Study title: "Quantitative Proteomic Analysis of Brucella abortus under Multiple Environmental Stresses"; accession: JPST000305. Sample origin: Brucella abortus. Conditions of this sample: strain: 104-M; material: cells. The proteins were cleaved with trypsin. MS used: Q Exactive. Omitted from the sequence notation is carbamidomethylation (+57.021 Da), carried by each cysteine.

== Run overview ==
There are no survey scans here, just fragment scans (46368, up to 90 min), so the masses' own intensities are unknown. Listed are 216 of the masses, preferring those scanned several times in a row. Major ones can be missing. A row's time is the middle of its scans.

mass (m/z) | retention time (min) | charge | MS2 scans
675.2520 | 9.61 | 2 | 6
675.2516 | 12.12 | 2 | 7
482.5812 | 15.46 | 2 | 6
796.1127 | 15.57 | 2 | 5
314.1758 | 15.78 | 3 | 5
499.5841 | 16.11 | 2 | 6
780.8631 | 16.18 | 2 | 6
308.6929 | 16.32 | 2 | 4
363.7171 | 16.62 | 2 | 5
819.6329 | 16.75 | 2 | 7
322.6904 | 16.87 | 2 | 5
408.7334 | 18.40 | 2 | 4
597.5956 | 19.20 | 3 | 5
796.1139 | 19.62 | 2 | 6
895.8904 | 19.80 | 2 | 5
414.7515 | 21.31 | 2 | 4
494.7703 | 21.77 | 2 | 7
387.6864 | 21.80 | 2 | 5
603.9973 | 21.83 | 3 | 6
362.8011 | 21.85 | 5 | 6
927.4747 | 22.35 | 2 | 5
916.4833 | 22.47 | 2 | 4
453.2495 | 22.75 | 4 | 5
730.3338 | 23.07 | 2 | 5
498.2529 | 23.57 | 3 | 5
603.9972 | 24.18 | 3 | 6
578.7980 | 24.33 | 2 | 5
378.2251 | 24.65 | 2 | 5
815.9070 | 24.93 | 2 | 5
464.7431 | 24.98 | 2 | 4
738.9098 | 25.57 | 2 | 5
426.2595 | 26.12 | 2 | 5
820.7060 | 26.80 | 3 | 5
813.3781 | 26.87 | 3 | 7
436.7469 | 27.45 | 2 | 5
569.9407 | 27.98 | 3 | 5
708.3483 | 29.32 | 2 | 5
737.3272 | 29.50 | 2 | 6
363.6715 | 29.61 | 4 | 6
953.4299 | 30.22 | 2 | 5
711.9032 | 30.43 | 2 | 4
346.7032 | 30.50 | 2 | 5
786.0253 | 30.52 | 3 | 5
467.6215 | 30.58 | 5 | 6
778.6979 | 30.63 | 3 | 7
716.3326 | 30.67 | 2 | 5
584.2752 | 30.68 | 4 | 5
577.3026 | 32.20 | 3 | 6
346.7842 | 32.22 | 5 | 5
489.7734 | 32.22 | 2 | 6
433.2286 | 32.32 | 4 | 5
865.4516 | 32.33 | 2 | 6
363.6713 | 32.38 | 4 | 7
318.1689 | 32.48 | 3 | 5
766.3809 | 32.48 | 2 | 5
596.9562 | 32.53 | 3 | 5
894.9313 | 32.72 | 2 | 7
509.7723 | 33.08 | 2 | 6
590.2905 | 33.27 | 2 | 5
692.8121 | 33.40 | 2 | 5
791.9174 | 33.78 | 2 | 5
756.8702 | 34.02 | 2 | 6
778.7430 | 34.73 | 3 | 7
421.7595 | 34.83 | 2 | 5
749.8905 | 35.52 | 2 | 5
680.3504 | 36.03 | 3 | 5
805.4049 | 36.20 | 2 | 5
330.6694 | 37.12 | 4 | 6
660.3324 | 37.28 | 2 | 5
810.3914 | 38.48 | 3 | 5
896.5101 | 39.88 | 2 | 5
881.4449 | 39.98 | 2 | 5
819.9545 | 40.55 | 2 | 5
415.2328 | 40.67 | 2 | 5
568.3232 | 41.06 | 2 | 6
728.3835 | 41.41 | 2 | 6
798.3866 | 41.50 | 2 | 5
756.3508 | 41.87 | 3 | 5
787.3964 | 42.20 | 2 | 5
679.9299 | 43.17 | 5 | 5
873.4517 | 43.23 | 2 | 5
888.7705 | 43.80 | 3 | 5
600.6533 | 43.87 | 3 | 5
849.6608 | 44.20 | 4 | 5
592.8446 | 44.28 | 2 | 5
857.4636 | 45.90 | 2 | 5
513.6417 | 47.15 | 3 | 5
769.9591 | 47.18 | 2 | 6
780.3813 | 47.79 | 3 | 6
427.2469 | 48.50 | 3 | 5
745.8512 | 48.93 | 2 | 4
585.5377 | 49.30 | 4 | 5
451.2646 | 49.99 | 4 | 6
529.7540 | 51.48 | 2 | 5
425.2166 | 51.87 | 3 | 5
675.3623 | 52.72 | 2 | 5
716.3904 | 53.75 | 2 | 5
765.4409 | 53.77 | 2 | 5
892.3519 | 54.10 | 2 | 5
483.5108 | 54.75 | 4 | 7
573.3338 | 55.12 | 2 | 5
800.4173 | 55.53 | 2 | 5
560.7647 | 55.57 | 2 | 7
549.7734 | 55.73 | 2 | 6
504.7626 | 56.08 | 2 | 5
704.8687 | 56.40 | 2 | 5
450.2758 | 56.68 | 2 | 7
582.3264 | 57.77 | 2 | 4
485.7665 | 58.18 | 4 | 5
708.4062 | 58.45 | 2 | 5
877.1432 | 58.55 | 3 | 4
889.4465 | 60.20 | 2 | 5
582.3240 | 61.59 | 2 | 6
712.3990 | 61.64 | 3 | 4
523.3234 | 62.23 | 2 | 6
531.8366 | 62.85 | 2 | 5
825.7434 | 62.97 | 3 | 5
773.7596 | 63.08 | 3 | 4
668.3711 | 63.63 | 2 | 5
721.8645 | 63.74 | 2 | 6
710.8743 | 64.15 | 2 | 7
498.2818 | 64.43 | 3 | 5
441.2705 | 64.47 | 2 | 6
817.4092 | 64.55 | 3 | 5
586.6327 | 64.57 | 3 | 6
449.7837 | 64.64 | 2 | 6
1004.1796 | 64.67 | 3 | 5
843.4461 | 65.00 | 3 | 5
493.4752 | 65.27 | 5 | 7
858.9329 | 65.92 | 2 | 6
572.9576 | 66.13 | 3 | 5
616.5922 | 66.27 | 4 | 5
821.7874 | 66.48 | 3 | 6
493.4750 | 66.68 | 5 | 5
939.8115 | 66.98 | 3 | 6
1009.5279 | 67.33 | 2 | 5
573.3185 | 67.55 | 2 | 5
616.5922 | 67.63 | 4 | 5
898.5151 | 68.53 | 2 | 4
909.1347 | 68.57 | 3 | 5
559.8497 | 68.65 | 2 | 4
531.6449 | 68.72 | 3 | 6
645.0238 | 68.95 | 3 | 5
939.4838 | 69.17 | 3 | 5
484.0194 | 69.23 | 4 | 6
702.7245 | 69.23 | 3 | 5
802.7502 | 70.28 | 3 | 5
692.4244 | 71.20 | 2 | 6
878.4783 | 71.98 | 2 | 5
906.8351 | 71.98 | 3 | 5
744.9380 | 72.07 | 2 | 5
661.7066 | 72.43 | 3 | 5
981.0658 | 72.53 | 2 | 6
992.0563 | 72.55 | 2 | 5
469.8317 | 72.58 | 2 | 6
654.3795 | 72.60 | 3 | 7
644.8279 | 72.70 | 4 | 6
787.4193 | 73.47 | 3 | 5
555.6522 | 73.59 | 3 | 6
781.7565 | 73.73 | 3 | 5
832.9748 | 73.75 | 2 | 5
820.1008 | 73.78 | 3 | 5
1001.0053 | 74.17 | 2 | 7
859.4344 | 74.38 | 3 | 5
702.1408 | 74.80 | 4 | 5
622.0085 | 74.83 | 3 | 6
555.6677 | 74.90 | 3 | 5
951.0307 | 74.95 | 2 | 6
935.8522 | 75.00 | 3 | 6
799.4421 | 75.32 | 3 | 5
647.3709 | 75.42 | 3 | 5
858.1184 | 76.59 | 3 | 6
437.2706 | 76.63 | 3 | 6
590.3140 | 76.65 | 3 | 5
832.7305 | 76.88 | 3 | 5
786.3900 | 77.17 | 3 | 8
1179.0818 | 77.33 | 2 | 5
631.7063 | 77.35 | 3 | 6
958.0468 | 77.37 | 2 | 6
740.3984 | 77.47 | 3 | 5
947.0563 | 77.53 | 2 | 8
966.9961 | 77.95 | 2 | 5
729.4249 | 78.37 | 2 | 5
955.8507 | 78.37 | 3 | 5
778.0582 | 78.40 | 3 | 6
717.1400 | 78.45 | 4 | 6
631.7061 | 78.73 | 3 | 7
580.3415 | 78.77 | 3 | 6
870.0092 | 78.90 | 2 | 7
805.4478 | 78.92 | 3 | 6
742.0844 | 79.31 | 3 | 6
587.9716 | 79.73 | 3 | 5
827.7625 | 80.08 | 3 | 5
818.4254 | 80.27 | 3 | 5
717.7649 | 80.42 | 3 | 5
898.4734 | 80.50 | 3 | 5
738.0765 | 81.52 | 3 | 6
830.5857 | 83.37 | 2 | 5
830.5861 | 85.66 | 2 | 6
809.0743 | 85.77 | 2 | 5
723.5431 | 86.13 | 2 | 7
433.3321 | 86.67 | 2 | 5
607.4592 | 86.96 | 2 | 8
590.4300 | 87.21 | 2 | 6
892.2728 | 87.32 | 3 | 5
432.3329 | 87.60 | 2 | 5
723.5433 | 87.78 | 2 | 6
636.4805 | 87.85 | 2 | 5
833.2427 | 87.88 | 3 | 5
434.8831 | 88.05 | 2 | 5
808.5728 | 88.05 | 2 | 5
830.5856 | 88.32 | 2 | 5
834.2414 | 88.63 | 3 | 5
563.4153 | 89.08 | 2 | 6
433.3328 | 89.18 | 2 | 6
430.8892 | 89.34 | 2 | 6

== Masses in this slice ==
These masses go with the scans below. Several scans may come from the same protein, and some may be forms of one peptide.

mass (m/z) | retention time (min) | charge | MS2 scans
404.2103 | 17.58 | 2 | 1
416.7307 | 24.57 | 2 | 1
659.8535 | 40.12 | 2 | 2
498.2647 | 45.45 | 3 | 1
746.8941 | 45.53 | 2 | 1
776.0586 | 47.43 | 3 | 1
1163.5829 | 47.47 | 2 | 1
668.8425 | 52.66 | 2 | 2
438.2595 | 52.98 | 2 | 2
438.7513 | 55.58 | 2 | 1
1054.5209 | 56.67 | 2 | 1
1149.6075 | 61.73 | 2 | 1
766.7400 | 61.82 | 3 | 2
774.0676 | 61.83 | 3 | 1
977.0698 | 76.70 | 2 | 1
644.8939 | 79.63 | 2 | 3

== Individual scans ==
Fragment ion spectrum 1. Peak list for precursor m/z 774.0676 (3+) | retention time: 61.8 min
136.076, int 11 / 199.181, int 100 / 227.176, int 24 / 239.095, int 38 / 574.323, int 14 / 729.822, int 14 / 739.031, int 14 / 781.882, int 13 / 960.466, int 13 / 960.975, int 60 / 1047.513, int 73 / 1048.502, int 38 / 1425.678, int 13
Proposed peptide: LISSPVFSSEDQLHAIGAIADK and a sodium ion in place of a proton (+21.982 Da), position not fixed by the fragments [weak, 40%]; alternatively anything else [weak, 60%]
Source protein: ATP synthase subunit delta (atpH, Q57B85), if the peptide is right
Fragment assignments:
136.076, int 11 unassigned / 199.181, int 100 a2 / 227.176, int 24 b2 / 239.095, int 38 unassigned / 574.323, int 14 y6 / 729.822, int 14 unassigned / 739.031, int 14 unassigned / 781.882, int 13 b14++ / 960.466, int 13 y18++ / 960.975, int 60 unassigned / 1047.513, int 73 y20++ / 1048.502, int 38 unassigned / 1425.678, int 13 b13

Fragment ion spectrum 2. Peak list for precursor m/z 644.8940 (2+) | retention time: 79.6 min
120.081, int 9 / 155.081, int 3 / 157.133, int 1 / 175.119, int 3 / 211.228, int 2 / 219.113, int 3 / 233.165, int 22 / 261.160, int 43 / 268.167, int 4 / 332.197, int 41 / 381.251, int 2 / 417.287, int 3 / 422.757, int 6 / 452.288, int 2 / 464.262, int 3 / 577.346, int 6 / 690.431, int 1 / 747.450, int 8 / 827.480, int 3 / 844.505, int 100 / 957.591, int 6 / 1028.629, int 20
Proposed peptide: LFALPGIIAAFR [very strong, 99%]
Source protein: ATP synthase subunit delta (atpH, Q57B85)
Fragment assignments:
120.081, int 9 Imm-F / 155.081, int 3 internal PG / 157.133, int 1 unassigned / 175.119, int 3 y1 / 211.228, int 2 unassigned / 219.113, int 3 internal FA / 233.165, int 22 a2 / 261.160, int 43 b2 / 268.167, int 4 internal LPG / 332.197, int 41 b3 / 381.251, int 2 internal LPGI / 417.287, int 3 unassigned / 422.757, int 6 y8++ / 452.288, int 2 internal PGIIA / 464.262, int 3 y4 / 577.346, int 6 y5 / 690.431, int 1 y6 / 747.450, int 8 y7 / 827.480, int 3 y8-NH3 / 844.505, int 100 y8 / 957.591, int 6 y9 / 1028.629, int 20 y10

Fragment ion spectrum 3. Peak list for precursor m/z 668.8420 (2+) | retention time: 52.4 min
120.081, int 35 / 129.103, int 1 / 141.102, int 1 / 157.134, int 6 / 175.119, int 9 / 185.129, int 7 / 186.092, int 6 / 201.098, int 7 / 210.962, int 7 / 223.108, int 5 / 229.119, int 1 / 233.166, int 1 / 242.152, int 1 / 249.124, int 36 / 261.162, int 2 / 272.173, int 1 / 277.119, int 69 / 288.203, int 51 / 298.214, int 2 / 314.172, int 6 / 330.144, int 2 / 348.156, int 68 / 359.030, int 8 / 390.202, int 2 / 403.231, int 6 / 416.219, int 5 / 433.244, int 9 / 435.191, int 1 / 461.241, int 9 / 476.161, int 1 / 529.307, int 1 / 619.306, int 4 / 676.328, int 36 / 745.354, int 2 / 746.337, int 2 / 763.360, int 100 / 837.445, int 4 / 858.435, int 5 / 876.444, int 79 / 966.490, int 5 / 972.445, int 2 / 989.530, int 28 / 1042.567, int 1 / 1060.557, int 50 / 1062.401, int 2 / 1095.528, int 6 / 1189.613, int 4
Proposed peptide: FEALLSGSEDLR [very strong, 99%]
Source protein: ATP synthase subunit delta (atpH, Q57B85)
Fragment assignments:
120.081, int 35 Imm-F / 129.103, int 1 unassigned / 141.102, int 1 unassigned / 157.134, int 6 internal AL-CO / 175.119, int 9 y1 / 185.129, int 7 internal AL / 186.092, int 6 unassigned / 201.098, int 7 unassigned / 210.962, int 7 unassigned / 223.108, int 5 unassigned / 229.119, int 1 internal DL / 233.166, int 1 unassigned / 242.152, int 1 unassigned / 249.124, int 36 a2 / 261.162, int 2 unassigned / 272.173, int 1 unassigned / 277.119, int 69 b2 / 288.203, int 51 y2 / 298.214, int 2 internal ALL / 314.172, int 6 internal EAL / 330.144, int 2 b3-H2O / 348.156, int 68 b3 / 359.030, int 8 unassigned / 390.202, int 2 unassigned / 403.231, int 6 y3 / 416.219, int 5 unassigned / 433.244, int 9 a4 / 435.191, int 1 unassigned / 461.241, int 9 b4 / 476.161, int 1 unassigned / 529.307, int 1 unassigned / 619.306, int 4 y5 / 676.328, int 36 y6 / 745.354, int 2 y7-H2O / 746.337, int 2 y7-NH3 / 763.360, int 100 y7 / 837.445, int 4 unassigned / 858.435, int 5 y8-H2O / 876.444, int 79 y8 / 966.490, int 5 unassigned / 972.445, int 2 unassigned / 989.530, int 28 y9 / 1042.567, int 1 unassigned / 1060.557, int 50 y10 / 1062.401, int 2 unassigned / 1095.528, int 6 unassigned / 1189.613, int 4 y11

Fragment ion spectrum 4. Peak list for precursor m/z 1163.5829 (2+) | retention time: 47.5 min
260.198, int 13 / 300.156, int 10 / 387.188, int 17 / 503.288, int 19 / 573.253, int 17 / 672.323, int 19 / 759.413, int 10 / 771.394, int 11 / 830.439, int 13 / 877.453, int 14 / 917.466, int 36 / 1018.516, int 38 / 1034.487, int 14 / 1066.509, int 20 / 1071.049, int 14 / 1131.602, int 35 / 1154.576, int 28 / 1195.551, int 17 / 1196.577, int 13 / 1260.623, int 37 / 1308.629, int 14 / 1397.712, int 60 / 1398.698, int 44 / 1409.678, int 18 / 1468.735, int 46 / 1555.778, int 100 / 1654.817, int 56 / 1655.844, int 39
Proposed peptide: GEISADVVSAHELTSAQQNELK [very strong, 99%]
Source protein: ATP synthase subunit delta (atpH, Q57B85)
Fragment assignments:
260.198, int 13 y2 / 300.156, int 10 b3 / 387.188, int 17 b4 / 503.288, int 19 y4 / 573.253, int 17 b6 / 672.323, int 19 b7 / 759.413, int 10 y6 / 771.394, int 11 b8 / 830.439, int 13 y7 / 877.453, int 14 y16++ / 917.466, int 36 y8 / 1018.516, int 38 y9 / 1034.487, int 14 unassigned / 1066.509, int 20 b11 / 1071.049, int 14 unassigned / 1131.602, int 35 y10 / 1154.576, int 28 p-H2O++ / 1195.551, int 17 b12 / 1196.577, int 13 unassigned / 1260.623, int 37 y11 / 1308.629, int 14 b13 / 1397.712, int 60 y12 / 1398.698, int 44 unassigned / 1409.678, int 18 b14 / 1468.735, int 46 y13 / 1555.778, int 100 y14 / 1654.817, int 56 y15 / 1655.844, int 39 unassigned

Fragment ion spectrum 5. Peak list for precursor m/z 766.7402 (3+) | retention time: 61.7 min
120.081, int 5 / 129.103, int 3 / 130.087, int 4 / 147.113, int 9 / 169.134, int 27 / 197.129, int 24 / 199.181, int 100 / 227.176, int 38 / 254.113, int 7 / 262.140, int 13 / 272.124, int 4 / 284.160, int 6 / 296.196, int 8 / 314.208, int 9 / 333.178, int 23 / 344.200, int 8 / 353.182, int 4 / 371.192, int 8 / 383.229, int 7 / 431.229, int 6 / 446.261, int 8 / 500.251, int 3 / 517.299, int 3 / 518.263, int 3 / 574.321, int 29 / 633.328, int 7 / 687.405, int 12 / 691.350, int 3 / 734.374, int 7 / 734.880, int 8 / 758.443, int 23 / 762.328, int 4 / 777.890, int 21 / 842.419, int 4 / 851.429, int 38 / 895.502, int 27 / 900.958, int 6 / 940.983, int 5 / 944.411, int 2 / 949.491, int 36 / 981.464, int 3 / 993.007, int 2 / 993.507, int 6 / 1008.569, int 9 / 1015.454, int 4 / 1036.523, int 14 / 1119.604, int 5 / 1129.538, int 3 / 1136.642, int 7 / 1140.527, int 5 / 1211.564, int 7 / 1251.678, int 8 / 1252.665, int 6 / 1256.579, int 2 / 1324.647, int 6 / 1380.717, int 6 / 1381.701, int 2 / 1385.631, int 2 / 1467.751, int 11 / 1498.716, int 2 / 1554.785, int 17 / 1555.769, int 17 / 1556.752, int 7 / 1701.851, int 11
Proposed peptide: LISSPVFSSEDQLHAIGAIADK [very strong, 99%]
Source protein: ATP synthase subunit delta (atpH, Q57B85)
Fragment assignments:
120.081, int 5 Imm-F / 129.103, int 3 y1-H2O / 130.087, int 4 y1-NH3 / 147.113, int 9 y1 / 169.134, int 27 internal PV-CO / 197.129, int 24 internal PV / 199.181, int 100 a2 / 227.176, int 38 b2 / 254.113, int 7 internal SSP-H2O / 262.140, int 13 y2 / 272.124, int 4 internal SSP / 284.160, int 6 internal SPV / 296.196, int 8 b3-H2O / 314.208, int 9 b3 / 333.178, int 23 y3 / 344.200, int 8 internal PVF / 353.182, int 4 unassigned / 371.192, int 8 internal SSPV / 383.229, int 7 b4-H2O / 431.229, int 6 internal SPVF / 446.261, int 8 y4 / 500.251, int 3 unassigned / 517.299, int 3 y5 / 518.263, int 3 internal PVFSS / 574.321, int 29 y6 / 633.328, int 7 unassigned / 687.405, int 12 y7 / 691.350, int 3 y20+++ / 734.374, int 7 y14++ / 734.880, int 8 y14++ M+1 / 758.443, int 23 y8 / 762.328, int 4 unassigned / 777.890, int 21 y15++ / 842.419, int 4 y16-H2O++ / 851.429, int 38 y16++ / 895.502, int 27 y9 / 900.958, int 6 y17++ / 940.983, int 5 y18-NH3++ / 944.411, int 2 unassigned / 949.491, int 36 y18++ / 981.464, int 3 unassigned / 993.007, int 2 y19++ / 993.507, int 6 unassigned / 1008.569, int 9 unassigned / 1015.454, int 4 unassigned / 1036.523, int 14 y20++ / 1119.604, int 5 unassigned / 1129.538, int 3 unassigned / 1136.642, int 7 y11 / 1140.527, int 5 unassigned / 1211.564, int 7 unassigned / 1251.678, int 8 y12 / 1252.665, int 6 unassigned / 1256.579, int 2 unassigned / 1324.647, int 6 unassigned / 1380.717, int 6 y13 / 1381.701, int 2 unassigned / 1385.631, int 2 unassigned / 1467.751, int 11 y14 / 1498.716, int 2 unassigned / 1554.785, int 17 y15 / 1555.769, int 17 unassigned / 1556.752, int 7 unassigned / 1701.851, int 11 y16

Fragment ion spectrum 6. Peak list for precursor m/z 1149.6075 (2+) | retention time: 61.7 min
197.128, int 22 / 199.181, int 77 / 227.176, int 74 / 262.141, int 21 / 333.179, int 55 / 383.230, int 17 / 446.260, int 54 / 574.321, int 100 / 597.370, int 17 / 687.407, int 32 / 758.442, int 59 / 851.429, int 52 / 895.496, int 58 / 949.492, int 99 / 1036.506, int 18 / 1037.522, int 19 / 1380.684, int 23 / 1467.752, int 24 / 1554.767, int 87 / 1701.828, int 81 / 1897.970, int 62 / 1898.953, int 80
Same neutral mass as scan 5, at another charge and at about the same time. Shared peaks include that scan's y8, y9, y14, y15, y16, y16++, y18++ and y20++.
Proposed peptide: LISSPVFSSEDQLHAIGAIADK [very strong, 99%]
Source protein: ATP synthase subunit delta (atpH, Q57B85)
Fragment assignments:
197.128, int 22 internal PV / 199.181, int 77 a2 / 227.176, int 74 b2 / 262.141, int 21 y2 / 333.179, int 55 y3 / 383.230, int 17 b4-H2O / 446.260, int 54 y4 / 574.321, int 100 y6 / 597.370, int 17 b6 / 687.407, int 32 y7 / 758.442, int 59 y8 / 851.429, int 52 y16++ / 895.496, int 58 y9 / 949.492, int 99 y18++ / 1036.506, int 18 y20++ / 1037.522, int 19 unassigned / 1380.684, int 23 unassigned / 1467.752, int 24 y14 / 1554.767, int 87 y15 / 1701.828, int 81 y16 / 1897.970, int 62 y18 / 1898.953, int 80 unassigned

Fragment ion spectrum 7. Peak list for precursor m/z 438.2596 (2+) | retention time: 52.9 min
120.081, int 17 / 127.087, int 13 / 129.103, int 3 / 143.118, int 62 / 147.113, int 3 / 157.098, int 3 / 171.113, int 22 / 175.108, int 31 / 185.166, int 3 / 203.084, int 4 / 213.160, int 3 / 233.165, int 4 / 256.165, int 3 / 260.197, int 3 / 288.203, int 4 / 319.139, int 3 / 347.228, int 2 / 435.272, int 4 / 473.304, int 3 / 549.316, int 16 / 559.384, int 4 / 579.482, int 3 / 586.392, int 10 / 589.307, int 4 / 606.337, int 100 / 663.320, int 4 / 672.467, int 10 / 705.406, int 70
Proposed peptide: GLVGNFLR [very strong, 99%]
Source protein: ATP synthase subunit delta (atpH, Q57B85)
Fragment assignments:
120.081, int 17 Imm-F / 127.087, int 13 unassigned / 129.103, int 3 internal VG-CO / 143.118, int 62 a2 / 147.113, int 3 unassigned / 157.098, int 3 internal VG / 171.113, int 22 b2 / 175.108, int 31 unassigned / 185.166, int 3 internal LV-CO / 203.084, int 4 unassigned / 213.160, int 3 internal LV / 233.165, int 4 unassigned / 256.165, int 3 unassigned / 260.197, int 3 unassigned / 288.203, int 4 y2 / 319.139, int 3 internal GNF / 347.228, int 2 unassigned / 435.272, int 4 y3 / 473.304, int 3 unassigned / 549.316, int 16 y4 / 559.384, int 4 unassigned / 579.482, int 3 unassigned / 586.392, int 10 unassigned / 589.307, int 4 y5-NH3 / 606.337, int 100 y5 / 663.320, int 4 unassigned / 672.467, int 10 unassigned / 705.406, int 70 y6

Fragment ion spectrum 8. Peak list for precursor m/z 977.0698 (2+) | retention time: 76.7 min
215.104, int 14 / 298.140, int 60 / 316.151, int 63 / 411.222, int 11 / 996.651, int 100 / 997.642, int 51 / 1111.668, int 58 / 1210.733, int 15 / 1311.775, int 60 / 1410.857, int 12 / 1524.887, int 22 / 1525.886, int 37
Proposed peptide: DVTINVTVDPSILGGLIVK [strong, 90%]
Source protein: ATP synthase subunit delta (atpH, Q57B85)
Fragment assignments:
215.104, int 14 b2 / 298.140, int 60 b3-H2O / 316.151, int 63 b3 / 411.222, int 11 b4-H2O / 996.651, int 100 y10 / 997.642, int 51 unassigned / 1111.668, int 58 y11 / 1210.733, int 15 y12 / 1311.775, int 60 y13 / 1410.857, int 12 y14 / 1524.887, int 22 y15 / 1525.886, int 37 y15 M+1

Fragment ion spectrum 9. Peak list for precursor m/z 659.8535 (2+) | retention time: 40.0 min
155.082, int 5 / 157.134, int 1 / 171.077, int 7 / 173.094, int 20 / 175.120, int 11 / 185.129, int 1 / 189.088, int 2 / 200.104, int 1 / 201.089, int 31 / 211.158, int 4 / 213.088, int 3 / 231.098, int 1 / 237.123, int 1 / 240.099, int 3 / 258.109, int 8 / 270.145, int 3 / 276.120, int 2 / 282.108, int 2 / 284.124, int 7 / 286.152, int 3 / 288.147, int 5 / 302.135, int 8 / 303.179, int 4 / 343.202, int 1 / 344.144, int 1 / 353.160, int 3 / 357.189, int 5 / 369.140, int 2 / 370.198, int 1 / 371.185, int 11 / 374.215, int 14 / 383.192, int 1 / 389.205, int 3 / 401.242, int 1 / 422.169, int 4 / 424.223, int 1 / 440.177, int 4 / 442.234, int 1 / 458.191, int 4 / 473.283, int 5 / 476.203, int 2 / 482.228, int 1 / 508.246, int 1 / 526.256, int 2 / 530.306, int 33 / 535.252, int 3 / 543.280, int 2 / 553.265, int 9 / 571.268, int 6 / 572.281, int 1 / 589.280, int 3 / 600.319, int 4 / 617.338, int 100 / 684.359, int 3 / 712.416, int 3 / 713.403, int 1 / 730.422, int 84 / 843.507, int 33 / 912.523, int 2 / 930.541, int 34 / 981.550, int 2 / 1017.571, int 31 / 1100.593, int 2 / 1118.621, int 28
Proposed peptide: AETSSLISGVAQR [very strong, 99%]
Source protein: ATP synthase subunit delta (atpH, Q57B85)
Fragment assignments:
155.082, int 5 unassigned / 157.134, int 1 unassigned / 171.077, int 7 internal TS-H2O / 173.094, int 20 a2 / 175.120, int 11 y1 / 185.129, int 1 unassigned / 189.088, int 2 internal TS / 200.104, int 1 internal AQ / 201.089, int 31 b2 / 211.158, int 4 unassigned / 213.088, int 3 internal ET-H2O / 231.098, int 1 internal ET / 237.123, int 1 unassigned / 240.099, int 3 unassigned / 258.109, int 8 internal TSS-H2O / 270.145, int 3 unassigned / 276.120, int 2 internal TSS / 282.108, int 2 unassigned / 284.124, int 7 b3-H2O / 286.152, int 3 y2-NH3 / 288.147, int 5 unassigned / 302.135, int 8 b3 / 303.179, int 4 y2 / 343.202, int 1 unassigned / 344.144, int 1 unassigned / 353.160, int 3 unassigned / 357.189, int 5 y3-NH3 / 369.140, int 2 unassigned / 370.198, int 1 unassigned / 371.185, int 11 unassigned / 374.215, int 14 y3 / 383.192, int 1 unassigned / 389.205, int 3 internal TSSL / 401.242, int 1 internal SSLI / 422.169, int 4 unassigned / 424.223, int 1 unassigned / 440.177, int 4 unassigned / 442.234, int 1 unassigned / 458.191, int 4 b5-H2O / 473.283, int 5 y4 / 476.203, int 2 b5 / 482.228, int 1 unassigned / 508.246, int 1 unassigned / 526.256, int 2 unassigned / 530.306, int 33 y5 / 535.252, int 3 unassigned / 543.280, int 2 unassigned / 553.265, int 9 unassigned / 571.268, int 6 b6-H2O / 572.281, int 1 unassigned / 589.280, int 3 b6 / 600.319, int 4 unassigned / 617.338, int 100 y6 / 684.359, int 3 b7-H2O / 712.416, int 3 y7-H2O / 713.403, int 1 y7-NH3 / 730.422, int 84 y7 / 843.507, int 33 y8 / 912.523, int 2 y9-H2O / 930.541, int 34 y9 / 981.550, int 2 unassigned / 1017.571, int 31 y10 / 1100.593, int 2 unassigned / 1118.621, int 28 y11

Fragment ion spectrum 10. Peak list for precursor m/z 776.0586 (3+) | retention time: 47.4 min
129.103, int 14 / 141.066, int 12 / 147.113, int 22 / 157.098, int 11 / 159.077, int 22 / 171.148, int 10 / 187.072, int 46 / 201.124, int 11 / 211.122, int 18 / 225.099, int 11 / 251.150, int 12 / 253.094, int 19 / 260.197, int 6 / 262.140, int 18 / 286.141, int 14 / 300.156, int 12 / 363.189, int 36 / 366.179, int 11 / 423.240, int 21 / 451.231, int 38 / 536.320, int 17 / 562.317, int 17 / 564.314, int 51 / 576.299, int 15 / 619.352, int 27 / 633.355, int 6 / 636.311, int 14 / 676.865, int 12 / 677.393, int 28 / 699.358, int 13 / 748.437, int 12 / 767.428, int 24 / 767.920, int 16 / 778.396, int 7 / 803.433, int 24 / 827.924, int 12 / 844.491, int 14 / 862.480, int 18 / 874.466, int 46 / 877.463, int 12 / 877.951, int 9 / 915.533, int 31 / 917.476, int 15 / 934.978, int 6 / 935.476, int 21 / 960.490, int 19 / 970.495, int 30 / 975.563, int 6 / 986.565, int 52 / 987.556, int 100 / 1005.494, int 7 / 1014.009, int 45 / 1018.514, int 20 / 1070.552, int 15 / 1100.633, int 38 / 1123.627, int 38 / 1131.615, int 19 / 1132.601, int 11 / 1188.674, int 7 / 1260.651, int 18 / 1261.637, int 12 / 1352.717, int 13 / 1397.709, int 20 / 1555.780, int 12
Same neutral mass as scan 4, at another charge and at about the same time. Recurring here: scan 4's y2, y8, y9, y10, y11, y12, y14 and y16++.
Proposed peptide: GEISADVVSAHELTSAQQNELK [very strong, 99%]
Source protein: ATP synthase subunit delta (atpH, Q57B85)
Fragment assignments:
129.103, int 14 y1-H2O / 141.066, int 12 unassigned / 147.113, int 22 y1 / 157.098, int 11 unassigned / 159.077, int 22 a2 / 171.148, int 10 unassigned / 187.072, int 46 b2 / 201.124, int 11 unassigned / 211.122, int 18 unassigned / 225.099, int 11 unassigned / 251.150, int 12 unassigned / 253.094, int 19 unassigned / 260.197, int 6 y2 / 262.140, int 18 unassigned / 286.141, int 14 internal ADV / 300.156, int 12 b3 / 363.189, int 36 unassigned / 366.179, int 11 unassigned / 423.240, int 21 unassigned / 451.231, int 38 unassigned / 536.320, int 17 unassigned / 562.317, int 17 unassigned / 564.314, int 51 unassigned / 576.299, int 15 unassigned / 619.352, int 27 unassigned / 633.355, int 6 unassigned / 636.311, int 14 unassigned / 676.865, int 12 unassigned / 677.393, int 28 unassigned / 699.358, int 13 y12++ / 748.437, int 12 unassigned / 767.428, int 24 unassigned / 767.920, int 16 unassigned / 778.396, int 7 y14++ / 803.433, int 24 unassigned / 827.924, int 12 y15++ / 844.491, int 14 unassigned / 862.480, int 18 unassigned / 874.466, int 46 unassigned / 877.463, int 12 y16++ / 877.951, int 9 unassigned / 915.533, int 31 unassigned / 917.476, int 15 y8 / 934.978, int 6 y17++ / 935.476, int 21 unassigned / 960.490, int 19 unassigned / 970.495, int 30 y18++ / 975.563, int 6 unassigned / 986.565, int 52 unassigned / 987.556, int 100 unassigned / 1005.494, int 7 y19-NH3++ / 1014.009, int 45 y19++ / 1018.514, int 20 y9 / 1070.552, int 15 y20++ / 1100.633, int 38 unassigned / 1123.627, int 38 unassigned / 1131.615, int 19 y10 / 1132.601, int 11 unassigned / 1188.674, int 7 unassigned / 1260.651, int 18 y11 / 1261.637, int 12 unassigned / 1352.717, int 13 unassigned / 1397.709, int 20 y12 / 1555.780, int 12 y14
Likely also present: VVDHLLANINVTDK [z=2] - y2 262.140, y3 363.189, b4 451.231, b5 564.314, y5 576.299, b7 748.437, y7 803.433, b8 862.480, y8 874.466, b9 975.563, y9 987.556, y10 1100.633, b11 1188.674, y12 1352.717

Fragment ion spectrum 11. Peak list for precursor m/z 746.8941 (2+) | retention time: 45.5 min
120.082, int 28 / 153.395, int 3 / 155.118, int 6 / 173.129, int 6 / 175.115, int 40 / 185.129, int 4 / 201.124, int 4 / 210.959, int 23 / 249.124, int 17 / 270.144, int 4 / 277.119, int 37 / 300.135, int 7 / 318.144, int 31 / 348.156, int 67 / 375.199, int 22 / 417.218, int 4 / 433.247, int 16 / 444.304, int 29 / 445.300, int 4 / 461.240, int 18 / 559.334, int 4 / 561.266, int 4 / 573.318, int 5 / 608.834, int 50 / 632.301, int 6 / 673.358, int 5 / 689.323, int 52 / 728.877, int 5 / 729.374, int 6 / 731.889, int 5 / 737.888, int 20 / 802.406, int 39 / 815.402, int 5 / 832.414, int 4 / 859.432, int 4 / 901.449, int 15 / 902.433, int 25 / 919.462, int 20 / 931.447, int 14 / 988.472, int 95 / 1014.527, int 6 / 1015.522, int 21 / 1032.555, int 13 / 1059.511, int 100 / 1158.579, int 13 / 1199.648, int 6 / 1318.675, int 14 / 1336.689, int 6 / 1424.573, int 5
Compared with scan 3, the neutral mass is about 156.10 Da heavier. Shared peaks include that scan's b2, b3 and b4. Shifted by that mass: scan 3's y2 to 444.304 (y3 here), y3 to 559.334 (y4 here), y7 to 919.462 (y8 here), y8 to 1032.555 (y9 here).
Proposed peptide: FEALLSGSEDLRR [very strong, 99%]
Source protein: ATP synthase subunit delta (atpH, Q57B85)
Fragment assignments:
120.082, int 28 Imm-F / 153.395, int 3 unassigned / 155.118, int 6 unassigned / 173.129, int 6 internal LS-CO / 175.115, int 40 unassigned / 185.129, int 4 internal AL / 201.124, int 4 internal LS / 210.959, int 23 unassigned / 249.124, int 17 a2 / 270.144, int 4 unassigned / 277.119, int 37 b2 / 300.135, int 7 unassigned / 318.144, int 31 unassigned / 348.156, int 67 b3 / 375.199, int 22 unassigned / 417.218, int 4 unassigned / 433.247, int 16 a4 / 444.304, int 29 y3 / 445.300, int 4 unassigned / 461.240, int 18 b4 / 559.334, int 4 y4 / 561.266, int 4 unassigned / 573.318, int 5 y10++ / 608.834, int 50 y11++ / 632.301, int 6 unassigned / 673.358, int 5 y12++ / 689.323, int 52 unassigned / 728.877, int 5 unassigned / 729.374, int 6 unassigned / 731.889, int 5 unassigned / 737.888, int 20 p-H2O++ / 802.406, int 39 unassigned / 815.402, int 5 y7-NH3 / 832.414, int 4 unassigned / 859.432, int 4 unassigned / 901.449, int 15 y8-H2O / 902.433, int 25 y8-NH3 / 919.462, int 20 y8 / 931.447, int 14 unassigned / 988.472, int 95 unassigned / 1014.527, int 6 y9-H2O / 1015.522, int 21 y9-NH3 / 1032.555, int 13 y9 / 1059.511, int 100 unassigned / 1158.579, int 13 unassigned / 1199.648, int 6 y11-NH3 / 1318.675, int 14 b12 / 1336.689, int 6 unassigned / 1424.573, int 5 unassigned

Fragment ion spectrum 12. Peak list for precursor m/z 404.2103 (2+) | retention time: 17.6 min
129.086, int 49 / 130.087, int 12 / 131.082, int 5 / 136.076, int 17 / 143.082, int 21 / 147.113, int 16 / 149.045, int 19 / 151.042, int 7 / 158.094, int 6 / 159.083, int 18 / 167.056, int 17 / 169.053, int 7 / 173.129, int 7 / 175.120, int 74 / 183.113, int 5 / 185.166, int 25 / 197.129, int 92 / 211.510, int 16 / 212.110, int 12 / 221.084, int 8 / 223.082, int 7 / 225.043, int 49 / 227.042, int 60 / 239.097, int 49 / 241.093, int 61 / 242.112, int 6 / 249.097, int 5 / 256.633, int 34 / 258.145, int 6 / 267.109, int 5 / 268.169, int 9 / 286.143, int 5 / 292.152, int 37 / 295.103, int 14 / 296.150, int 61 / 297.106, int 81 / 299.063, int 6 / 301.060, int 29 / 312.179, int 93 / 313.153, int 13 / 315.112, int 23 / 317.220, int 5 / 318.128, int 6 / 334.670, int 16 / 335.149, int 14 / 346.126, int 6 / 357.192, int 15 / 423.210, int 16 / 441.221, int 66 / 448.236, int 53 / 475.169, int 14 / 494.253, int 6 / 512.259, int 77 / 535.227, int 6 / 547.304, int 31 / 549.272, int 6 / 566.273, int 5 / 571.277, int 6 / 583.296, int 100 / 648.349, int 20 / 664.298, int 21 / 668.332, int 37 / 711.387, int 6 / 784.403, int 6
Proposed peptide: (pyro)-QIAAEHR [very strong, 99%]
Source protein: ATP synthase subunit delta (atpH, Q57B85)
Fragment assignments:
129.086, int 49 unassigned / 130.087, int 12 unassigned / 131.082, int 5 unassigned / 136.076, int 17 unassigned / 143.082, int 21 unassigned / 147.113, int 16 unassigned / 149.045, int 19 unassigned / 151.042, int 7 unassigned / 158.094, int 6 y1-NH3 / 159.083, int 18 unassigned / 167.056, int 17 unassigned / 169.053, int 7 unassigned / 173.129, int 7 unassigned / 175.120, int 74 y1 / 183.113, int 5 unassigned / 185.166, int 25 unassigned / 197.129, int 92 a2 / 211.510, int 16 unassigned / 212.110, int 12 unassigned / 221.084, int 8 unassigned / 223.082, int 7 unassigned / 225.043, int 49 unassigned / 227.042, int 60 unassigned / 239.097, int 49 unassigned / 241.093, int 61 unassigned / 242.112, int 6 unassigned / 249.097, int 5 unassigned / 256.633, int 34 y4++ / 258.145, int 6 unassigned / 267.109, int 5 unassigned / 268.169, int 9 a3 / 286.143, int 5 unassigned / 292.152, int 37 y5++ / 295.103, int 14 unassigned / 296.150, int 61 unassigned / 297.106, int 81 unassigned / 299.063, int 6 unassigned / 301.060, int 29 unassigned / 312.179, int 93 y2 / 313.153, int 13 unassigned / 315.112, int 23 unassigned / 317.220, int 5 unassigned / 318.128, int 6 unassigned / 334.670, int 16 unassigned / 335.149, int 14 unassigned / 346.126, int 6 unassigned / 357.192, int 15 unassigned / 423.210, int 16 y3-H2O / 441.221, int 66 y3 / 448.236, int 53 unassigned / 475.169, int 14 unassigned / 494.253, int 6 y4-H2O / 512.259, int 77 y4 / 535.227, int 6 unassigned / 547.304, int 31 unassigned / 549.272, int 6 unassigned / 566.273, int 5 y5-NH3 / 571.277, int 6 unassigned / 583.296, int 100 y5 / 648.349, int 20 unassigned / 664.298, int 21 unassigned / 668.332, int 37 unassigned / 711.387, int 6 unassigned / 784.403, int 6 unassigned

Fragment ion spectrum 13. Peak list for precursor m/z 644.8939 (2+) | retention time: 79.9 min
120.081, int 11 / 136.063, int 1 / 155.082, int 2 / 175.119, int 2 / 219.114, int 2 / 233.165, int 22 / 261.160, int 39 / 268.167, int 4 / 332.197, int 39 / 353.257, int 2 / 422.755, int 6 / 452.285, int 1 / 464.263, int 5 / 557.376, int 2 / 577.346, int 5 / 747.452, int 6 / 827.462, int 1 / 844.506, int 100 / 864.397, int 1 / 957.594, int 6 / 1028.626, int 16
Same precursor as scan 2 and at about the same time. Shared peaks include scan 2's y1, y4, y5, y7, y8, y8++, y9 and y10.
Proposed peptide: LFALPGIIAAFR [very strong, 99%]
Source protein: ATP synthase subunit delta (atpH, Q57B85)
Fragment assignments:
120.081, int 11 Imm-F / 136.063, int 1 unassigned / 155.082, int 2 internal PG / 175.119, int 2 y1 / 219.114, int 2 internal FA / 233.165, int 22 a2 / 261.160, int 39 b2 / 268.167, int 4 internal LPG / 332.197, int 39 b3 / 353.257, int 2 unassigned / 422.755, int 6 y8++ / 452.285, int 1 internal PGIIA / 464.263, int 5 y4 / 557.376, int 2 unassigned / 577.346, int 5 y5 / 747.452, int 6 y7 / 827.462, int 1 unassigned / 844.506, int 100 y8 / 864.397, int 1 unassigned / 957.594, int 6 y9 / 1028.626, int 16 y10

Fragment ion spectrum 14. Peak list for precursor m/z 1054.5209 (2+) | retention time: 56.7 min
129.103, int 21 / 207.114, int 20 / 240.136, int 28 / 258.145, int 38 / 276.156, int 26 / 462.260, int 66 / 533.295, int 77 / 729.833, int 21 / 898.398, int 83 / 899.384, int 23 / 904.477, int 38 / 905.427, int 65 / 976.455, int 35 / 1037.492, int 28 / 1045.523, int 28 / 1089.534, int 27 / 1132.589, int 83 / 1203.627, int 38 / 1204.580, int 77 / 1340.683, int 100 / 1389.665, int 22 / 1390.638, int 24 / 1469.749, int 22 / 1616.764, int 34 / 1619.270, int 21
Proposed peptide: YAGSLFEHALDANSVASVEK [very strong, 99%]
Source protein: ATP synthase subunit delta (atpH, Q57B85)
Fragment assignments:
129.103, int 21 y1-H2O / 207.114, int 20 a2 / 240.136, int 28 unassigned / 258.145, int 38 y2-H2O / 276.156, int 26 y2 / 462.260, int 66 y4 / 533.295, int 77 y5 / 729.833, int 21 b14-H2O++ / 898.398, int 83 unassigned / 899.384, int 23 unassigned / 904.477, int 38 y9 / 905.427, int 65 b8 / 976.455, int 35 b9 / 1037.492, int 28 unassigned / 1045.523, int 28 p-H2O++ / 1089.534, int 27 b10 / 1132.589, int 83 y11 / 1203.627, int 38 y12 / 1204.580, int 77 b11 / 1340.683, int 100 y13 / 1389.665, int 22 b13 / 1390.638, int 24 unassigned / 1469.749, int 22 y14 / 1616.764, int 34 unassigned / 1619.270, int 21 unassigned

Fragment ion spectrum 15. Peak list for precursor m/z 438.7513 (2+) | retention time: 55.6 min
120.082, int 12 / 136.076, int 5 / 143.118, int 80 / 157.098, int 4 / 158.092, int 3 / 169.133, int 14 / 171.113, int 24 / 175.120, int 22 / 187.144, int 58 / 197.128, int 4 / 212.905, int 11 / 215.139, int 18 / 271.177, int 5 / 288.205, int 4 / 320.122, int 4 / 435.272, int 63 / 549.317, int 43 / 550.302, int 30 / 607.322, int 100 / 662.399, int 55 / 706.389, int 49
Relative to scan 7, this peptide measures about 0.98 Da heavier. Shared peaks include that scan's b2, y2 and y3. Moved by the same mass: that scan's y4 to 550.302, y5 to 607.322, y6 to 706.389.
Proposed peptide: GLVGN(deam)FLR [very strong, 98%]
Source protein: ATP synthase subunit delta (atpH, Q57B85)
Fragment assignments:
120.082, int 12 Imm-F / 136.076, int 5 unassigned / 143.118, int 80 a2 / 157.098, int 4 internal VG / 158.092, int 3 y1-NH3 / 169.133, int 14 unassigned / 171.113, int 24 b2 / 175.120, int 22 y1 / 187.144, int 58 unassigned / 197.128, int 4 unassigned / 212.905, int 11 unassigned / 215.139, int 18 unassigned / 271.177, int 5 y2-NH3 / 288.205, int 4 y2 / 320.122, int 4 internal GN(deam)F / 435.272, int 63 y3 / 549.317, int 43 unassigned / 550.302, int 30 y4 / 607.322, int 100 y5 / 662.399, int 55 unassigned / 706.389, int 49 y6

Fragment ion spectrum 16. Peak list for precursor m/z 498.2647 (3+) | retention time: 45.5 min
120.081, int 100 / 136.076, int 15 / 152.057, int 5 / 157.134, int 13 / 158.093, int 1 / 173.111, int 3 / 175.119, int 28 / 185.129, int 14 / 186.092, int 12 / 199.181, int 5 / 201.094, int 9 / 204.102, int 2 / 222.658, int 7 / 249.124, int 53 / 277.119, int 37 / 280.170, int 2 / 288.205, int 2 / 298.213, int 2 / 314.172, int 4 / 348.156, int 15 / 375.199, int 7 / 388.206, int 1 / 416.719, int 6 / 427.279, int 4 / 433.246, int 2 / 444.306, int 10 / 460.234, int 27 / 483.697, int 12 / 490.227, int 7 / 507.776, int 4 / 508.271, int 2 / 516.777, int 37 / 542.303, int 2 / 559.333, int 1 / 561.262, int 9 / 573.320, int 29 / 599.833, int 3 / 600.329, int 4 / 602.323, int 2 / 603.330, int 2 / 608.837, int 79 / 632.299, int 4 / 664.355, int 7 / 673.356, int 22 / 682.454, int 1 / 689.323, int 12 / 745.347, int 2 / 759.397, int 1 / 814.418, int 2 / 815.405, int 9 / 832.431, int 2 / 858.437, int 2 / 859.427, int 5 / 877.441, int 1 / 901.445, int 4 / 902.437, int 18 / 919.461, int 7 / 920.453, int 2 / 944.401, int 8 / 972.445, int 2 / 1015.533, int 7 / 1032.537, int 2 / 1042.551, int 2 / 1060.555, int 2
The same neutral mass as scan 11, at another charge and at about the same time. The peaks in common include scan 11's b3, y3, y4, y8, y9, y10++, y11++ and y12++.
Proposed peptide: FEALLSGSEDLRR [very strong, 99%]
Source protein: ATP synthase subunit delta (atpH, Q57B85)
Fragment assignments:
120.081, int 100 Imm-F / 136.076, int 15 unassigned / 152.057, int 5 unassigned / 157.134, int 13 internal AL-CO / 158.093, int 1 y1-NH3 / 173.111, int 3 unassigned / 175.119, int 28 y1 / 185.129, int 14 internal AL / 186.092, int 12 unassigned / 199.181, int 5 unassigned / 201.094, int 9 unassigned / 204.102, int 2 unassigned / 222.658, int 7 y3++ / 249.124, int 53 a2 / 277.119, int 37 b2 / 280.170, int 2 y4++ / 288.205, int 2 unassigned / 298.213, int 2 internal ALL / 314.172, int 4 internal EAL / 348.156, int 15 b3 / 375.199, int 7 unassigned / 388.206, int 1 y6++ / 416.719, int 6 y7++ / 427.279, int 4 y3-NH3 / 433.246, int 2 unassigned / 444.306, int 10 y3 / 460.234, int 27 y8++ / 483.697, int 12 unassigned / 490.227, int 7 unassigned / 507.776, int 4 y9-H2O++ / 508.271, int 2 unassigned / 516.777, int 37 y9++ / 542.303, int 2 y4-NH3 / 559.333, int 1 y4 / 561.262, int 9 unassigned / 573.320, int 29 y10++ / 599.833, int 3 y11-H2O++ / 600.329, int 4 y11-NH3++ / 602.323, int 2 unassigned / 603.330, int 2 unassigned / 608.837, int 79 y11++ / 632.299, int 4 unassigned / 664.355, int 7 y12-H2O++ / 673.356, int 22 y12++ / 682.454, int 1 unassigned / 689.323, int 12 unassigned / 745.347, int 2 unassigned / 759.397, int 1 unassigned / 814.418, int 2 y7-H2O / 815.405, int 9 y7-NH3 / 832.431, int 2 y7 / 858.437, int 2 unassigned / 859.427, int 5 unassigned / 877.441, int 1 unassigned / 901.445, int 4 y8-H2O / 902.437, int 18 y8-NH3 / 919.461, int 7 y8 / 920.453, int 2 unassigned / 944.401, int 8 unassigned / 972.445, int 2 unassigned / 1015.533, int 7 unassigned / 1032.537, int 2 y9 / 1042.551, int 2 unassigned / 1060.555, int 2 unassigned

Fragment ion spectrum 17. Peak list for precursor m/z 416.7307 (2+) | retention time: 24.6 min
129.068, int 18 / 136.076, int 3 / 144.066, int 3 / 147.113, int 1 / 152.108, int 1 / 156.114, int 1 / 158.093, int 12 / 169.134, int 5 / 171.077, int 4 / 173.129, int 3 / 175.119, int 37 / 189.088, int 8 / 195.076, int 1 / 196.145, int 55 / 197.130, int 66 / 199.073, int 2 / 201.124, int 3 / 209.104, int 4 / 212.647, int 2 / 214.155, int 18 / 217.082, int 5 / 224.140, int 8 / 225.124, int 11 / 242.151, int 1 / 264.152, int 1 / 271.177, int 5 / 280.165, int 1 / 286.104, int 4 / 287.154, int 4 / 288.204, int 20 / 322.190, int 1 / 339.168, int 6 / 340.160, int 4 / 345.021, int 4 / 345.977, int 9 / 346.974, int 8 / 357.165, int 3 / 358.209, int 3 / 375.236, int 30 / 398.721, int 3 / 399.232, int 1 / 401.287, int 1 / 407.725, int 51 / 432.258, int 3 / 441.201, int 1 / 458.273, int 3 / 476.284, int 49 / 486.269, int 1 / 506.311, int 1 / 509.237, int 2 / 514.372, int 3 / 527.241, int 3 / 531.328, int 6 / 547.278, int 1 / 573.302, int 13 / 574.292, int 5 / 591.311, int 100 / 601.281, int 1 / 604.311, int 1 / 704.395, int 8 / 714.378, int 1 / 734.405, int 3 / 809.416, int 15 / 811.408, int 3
Proposed peptide: QIDTSLR [very strong, 99%]
Source protein: ATP synthase subunit delta (atpH, Q57B85)
Fragment assignments:
129.068, int 18 unassigned / 136.076, int 3 unassigned / 144.066, int 3 unassigned / 147.113, int 1 unassigned / 152.108, int 1 unassigned / 156.114, int 1 unassigned / 158.093, int 12 y1-NH3 / 169.134, int 5 unassigned / 171.077, int 4 internal TS-H2O / 173.129, int 3 internal SL-CO / 175.119, int 37 y1 / 189.088, int 8 internal TS / 195.076, int 1 unassigned / 196.145, int 55 unassigned / 197.130, int 66 unassigned / 199.073, int 2 internal DT-H2O / 201.124, int 3 internal SL / 209.104, int 4 unassigned / 212.647, int 2 unassigned / 214.155, int 18 a2 / 217.082, int 5 internal DT / 224.140, int 8 b2-H2O / 225.124, int 11 b2-NH3 / 242.151, int 1 b2 / 264.152, int 1 unassigned / 271.177, int 5 y2-NH3 / 280.165, int 1 unassigned / 286.104, int 4 unassigned / 287.154, int 4 y5-H2O++ / 288.204, int 20 y2 / 322.190, int 1 unassigned / 339.168, int 6 b3-H2O / 340.160, int 4 unassigned / 345.021, int 4 unassigned / 345.977, int 9 unassigned / 346.974, int 8 unassigned / 357.165, int 3 unassigned / 358.209, int 3 y3-NH3 / 375.236, int 30 y3 / 398.721, int 3 unassigned / 399.232, int 1 unassigned / 401.287, int 1 unassigned / 407.725, int 51 p-H2O++ / 432.258, int 3 unassigned / 441.201, int 1 b4-NH3 / 458.273, int 3 y4-H2O / 476.284, int 49 y4 / 486.269, int 1 unassigned / 506.311, int 1 unassigned / 509.237, int 2 unassigned / 514.372, int 3 unassigned / 527.241, int 3 unassigned / 531.328, int 6 unassigned / 547.278, int 1 unassigned / 573.302, int 13 y5-H2O / 574.292, int 5 unassigned / 591.311, int 100 y5 / 601.281, int 1 unassigned / 604.311, int 1 unassigned / 704.395, int 8 y6 / 714.378, int 1 unassigned / 734.405, int 3 unassigned / 809.416, int 15 unassigned / 811.408, int 3 unassigned

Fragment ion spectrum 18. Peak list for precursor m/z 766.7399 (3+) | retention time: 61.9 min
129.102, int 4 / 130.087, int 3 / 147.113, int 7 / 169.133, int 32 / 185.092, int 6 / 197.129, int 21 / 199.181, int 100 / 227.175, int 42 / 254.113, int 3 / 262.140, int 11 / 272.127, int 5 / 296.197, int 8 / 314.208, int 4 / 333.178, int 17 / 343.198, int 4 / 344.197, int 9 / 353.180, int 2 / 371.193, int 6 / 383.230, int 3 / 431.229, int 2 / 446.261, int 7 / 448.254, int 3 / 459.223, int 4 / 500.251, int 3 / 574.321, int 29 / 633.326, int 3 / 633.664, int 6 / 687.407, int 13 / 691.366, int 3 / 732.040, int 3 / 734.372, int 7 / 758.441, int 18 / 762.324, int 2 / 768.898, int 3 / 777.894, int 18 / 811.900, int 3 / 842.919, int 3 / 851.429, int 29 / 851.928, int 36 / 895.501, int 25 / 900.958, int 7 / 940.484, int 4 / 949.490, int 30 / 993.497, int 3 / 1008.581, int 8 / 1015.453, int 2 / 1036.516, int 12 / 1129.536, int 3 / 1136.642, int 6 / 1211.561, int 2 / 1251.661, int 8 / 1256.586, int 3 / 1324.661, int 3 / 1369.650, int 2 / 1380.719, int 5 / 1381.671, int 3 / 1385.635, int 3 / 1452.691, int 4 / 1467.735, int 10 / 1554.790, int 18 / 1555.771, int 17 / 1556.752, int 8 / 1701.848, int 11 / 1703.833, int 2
Same precursor as scan 5 and at about the same time. Shared peaks include that scan's y14++, y15, y15++, y16, y16++, y17++, y18++ and y20++.
Proposed peptide: LISSPVFSSEDQLHAIGAIADK [very strong, 99%]
Source protein: ATP synthase subunit delta (atpH, Q57B85)
Fragment assignments:
129.102, int 4 y1-H2O / 130.087, int 3 y1-NH3 / 147.113, int 7 y1 / 169.133, int 32 internal PV-CO / 185.092, int 6 internal SP / 197.129, int 21 internal PV / 199.181, int 100 a2 / 227.175, int 42 b2 / 254.113, int 3 internal SSP-H2O / 262.140, int 11 y2 / 272.127, int 5 internal SSP / 296.197, int 8 b3-H2O / 314.208, int 4 b3 / 333.178, int 17 y3 / 343.198, int 4 unassigned / 344.197, int 9 internal PVF / 353.180, int 2 unassigned / 371.193, int 6 internal SSPV / 383.230, int 3 b4-H2O / 431.229, int 2 internal SPVF / 446.261, int 7 y4 / 448.254, int 3 y9++ / 459.223, int 4 unassigned / 500.251, int 3 unassigned / 574.321, int 29 y6 / 633.326, int 3 unassigned / 633.664, int 6 unassigned / 687.407, int 13 y7 / 691.366, int 3 unassigned / 732.040, int 3 unassigned / 734.372, int 7 y14++ / 758.441, int 18 y8 / 762.324, int 2 unassigned / 768.898, int 3 y15-H2O++ / 777.894, int 18 y15++ / 811.900, int 3 unassigned / 842.919, int 3 y16-NH3++ / 851.429, int 29 y16++ / 851.928, int 36 y16++ M+1 / 895.501, int 25 y9 / 900.958, int 7 y17++ / 940.484, int 4 y18-H2O++ / 949.490, int 30 y18++ / 993.497, int 3 unassigned / 1008.581, int 8 y10 / 1015.453, int 2 unassigned / 1036.516, int 12 y20++ / 1129.536, int 3 unassigned / 1136.642, int 6 y11 / 1211.561, int 2 unassigned / 1251.661, int 8 y12 / 1256.586, int 3 unassigned / 1324.661, int 3 unassigned / 1369.650, int 2 unassigned / 1380.719, int 5 y13 / 1381.671, int 3 unassigned / 1385.635, int 3 unassigned / 1452.691, int 4 unassigned / 1467.735, int 10 y14 / 1554.790, int 18 y15 / 1555.771, int 17 unassigned / 1556.752, int 8 unassigned / 1701.848, int 11 y16 / 1703.833, int 2 unassigned

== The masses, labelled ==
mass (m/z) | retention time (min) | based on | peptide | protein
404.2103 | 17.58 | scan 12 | (pyro)-QIAAEHR | atpH
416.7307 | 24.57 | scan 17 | QIDTSLR | atpH
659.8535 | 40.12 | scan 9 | AETSSLISGVAQR | atpH
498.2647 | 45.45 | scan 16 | FEALLSGSEDLRR | atpH
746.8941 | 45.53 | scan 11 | FEALLSGSEDLRR | atpH
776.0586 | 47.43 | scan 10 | GEISADVVSAHELTSAQQNELK | atpH
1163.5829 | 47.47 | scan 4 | GEISADVVSAHELTSAQQNELK | atpH
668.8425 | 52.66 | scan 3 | FEALLSGSEDLR | atpH
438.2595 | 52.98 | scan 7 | GLVGNFLR | atpH
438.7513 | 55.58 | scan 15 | GLVGN(deam)FLR | atpH
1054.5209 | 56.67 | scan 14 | YAGSLFEHALDANSVASVEK | atpH
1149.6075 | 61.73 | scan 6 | LISSPVFSSEDQLHAIGAIADK | atpH
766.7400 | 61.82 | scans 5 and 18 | LISSPVFSSEDQLHAIGAIADK | atpH
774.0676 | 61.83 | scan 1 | LISSPVFSSEDQLHAIGAIADK and a sodium ion in place of a proton (+21.982 Da), position not fixed by the fragments (only a guess) | atpH, if the peptide is right
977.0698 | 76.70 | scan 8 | DVTINVTVDPSILGGLIVK | atpH
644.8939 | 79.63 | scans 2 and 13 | LFALPGIIAAFR | atpH

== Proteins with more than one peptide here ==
- Scans 2, 3, 4, 5, 6, 7, 8, 9, 10, 11, 12, 13, 14, 15, 16, 17 and 18: 11 peptides of ATP synthase subunit delta (atpH, Q57B85). These scans cover residues 2-34, 39-73, 78-85, 93-133, 143-161 and 166-172 of its 186 residues. Scan 1 may belong here too.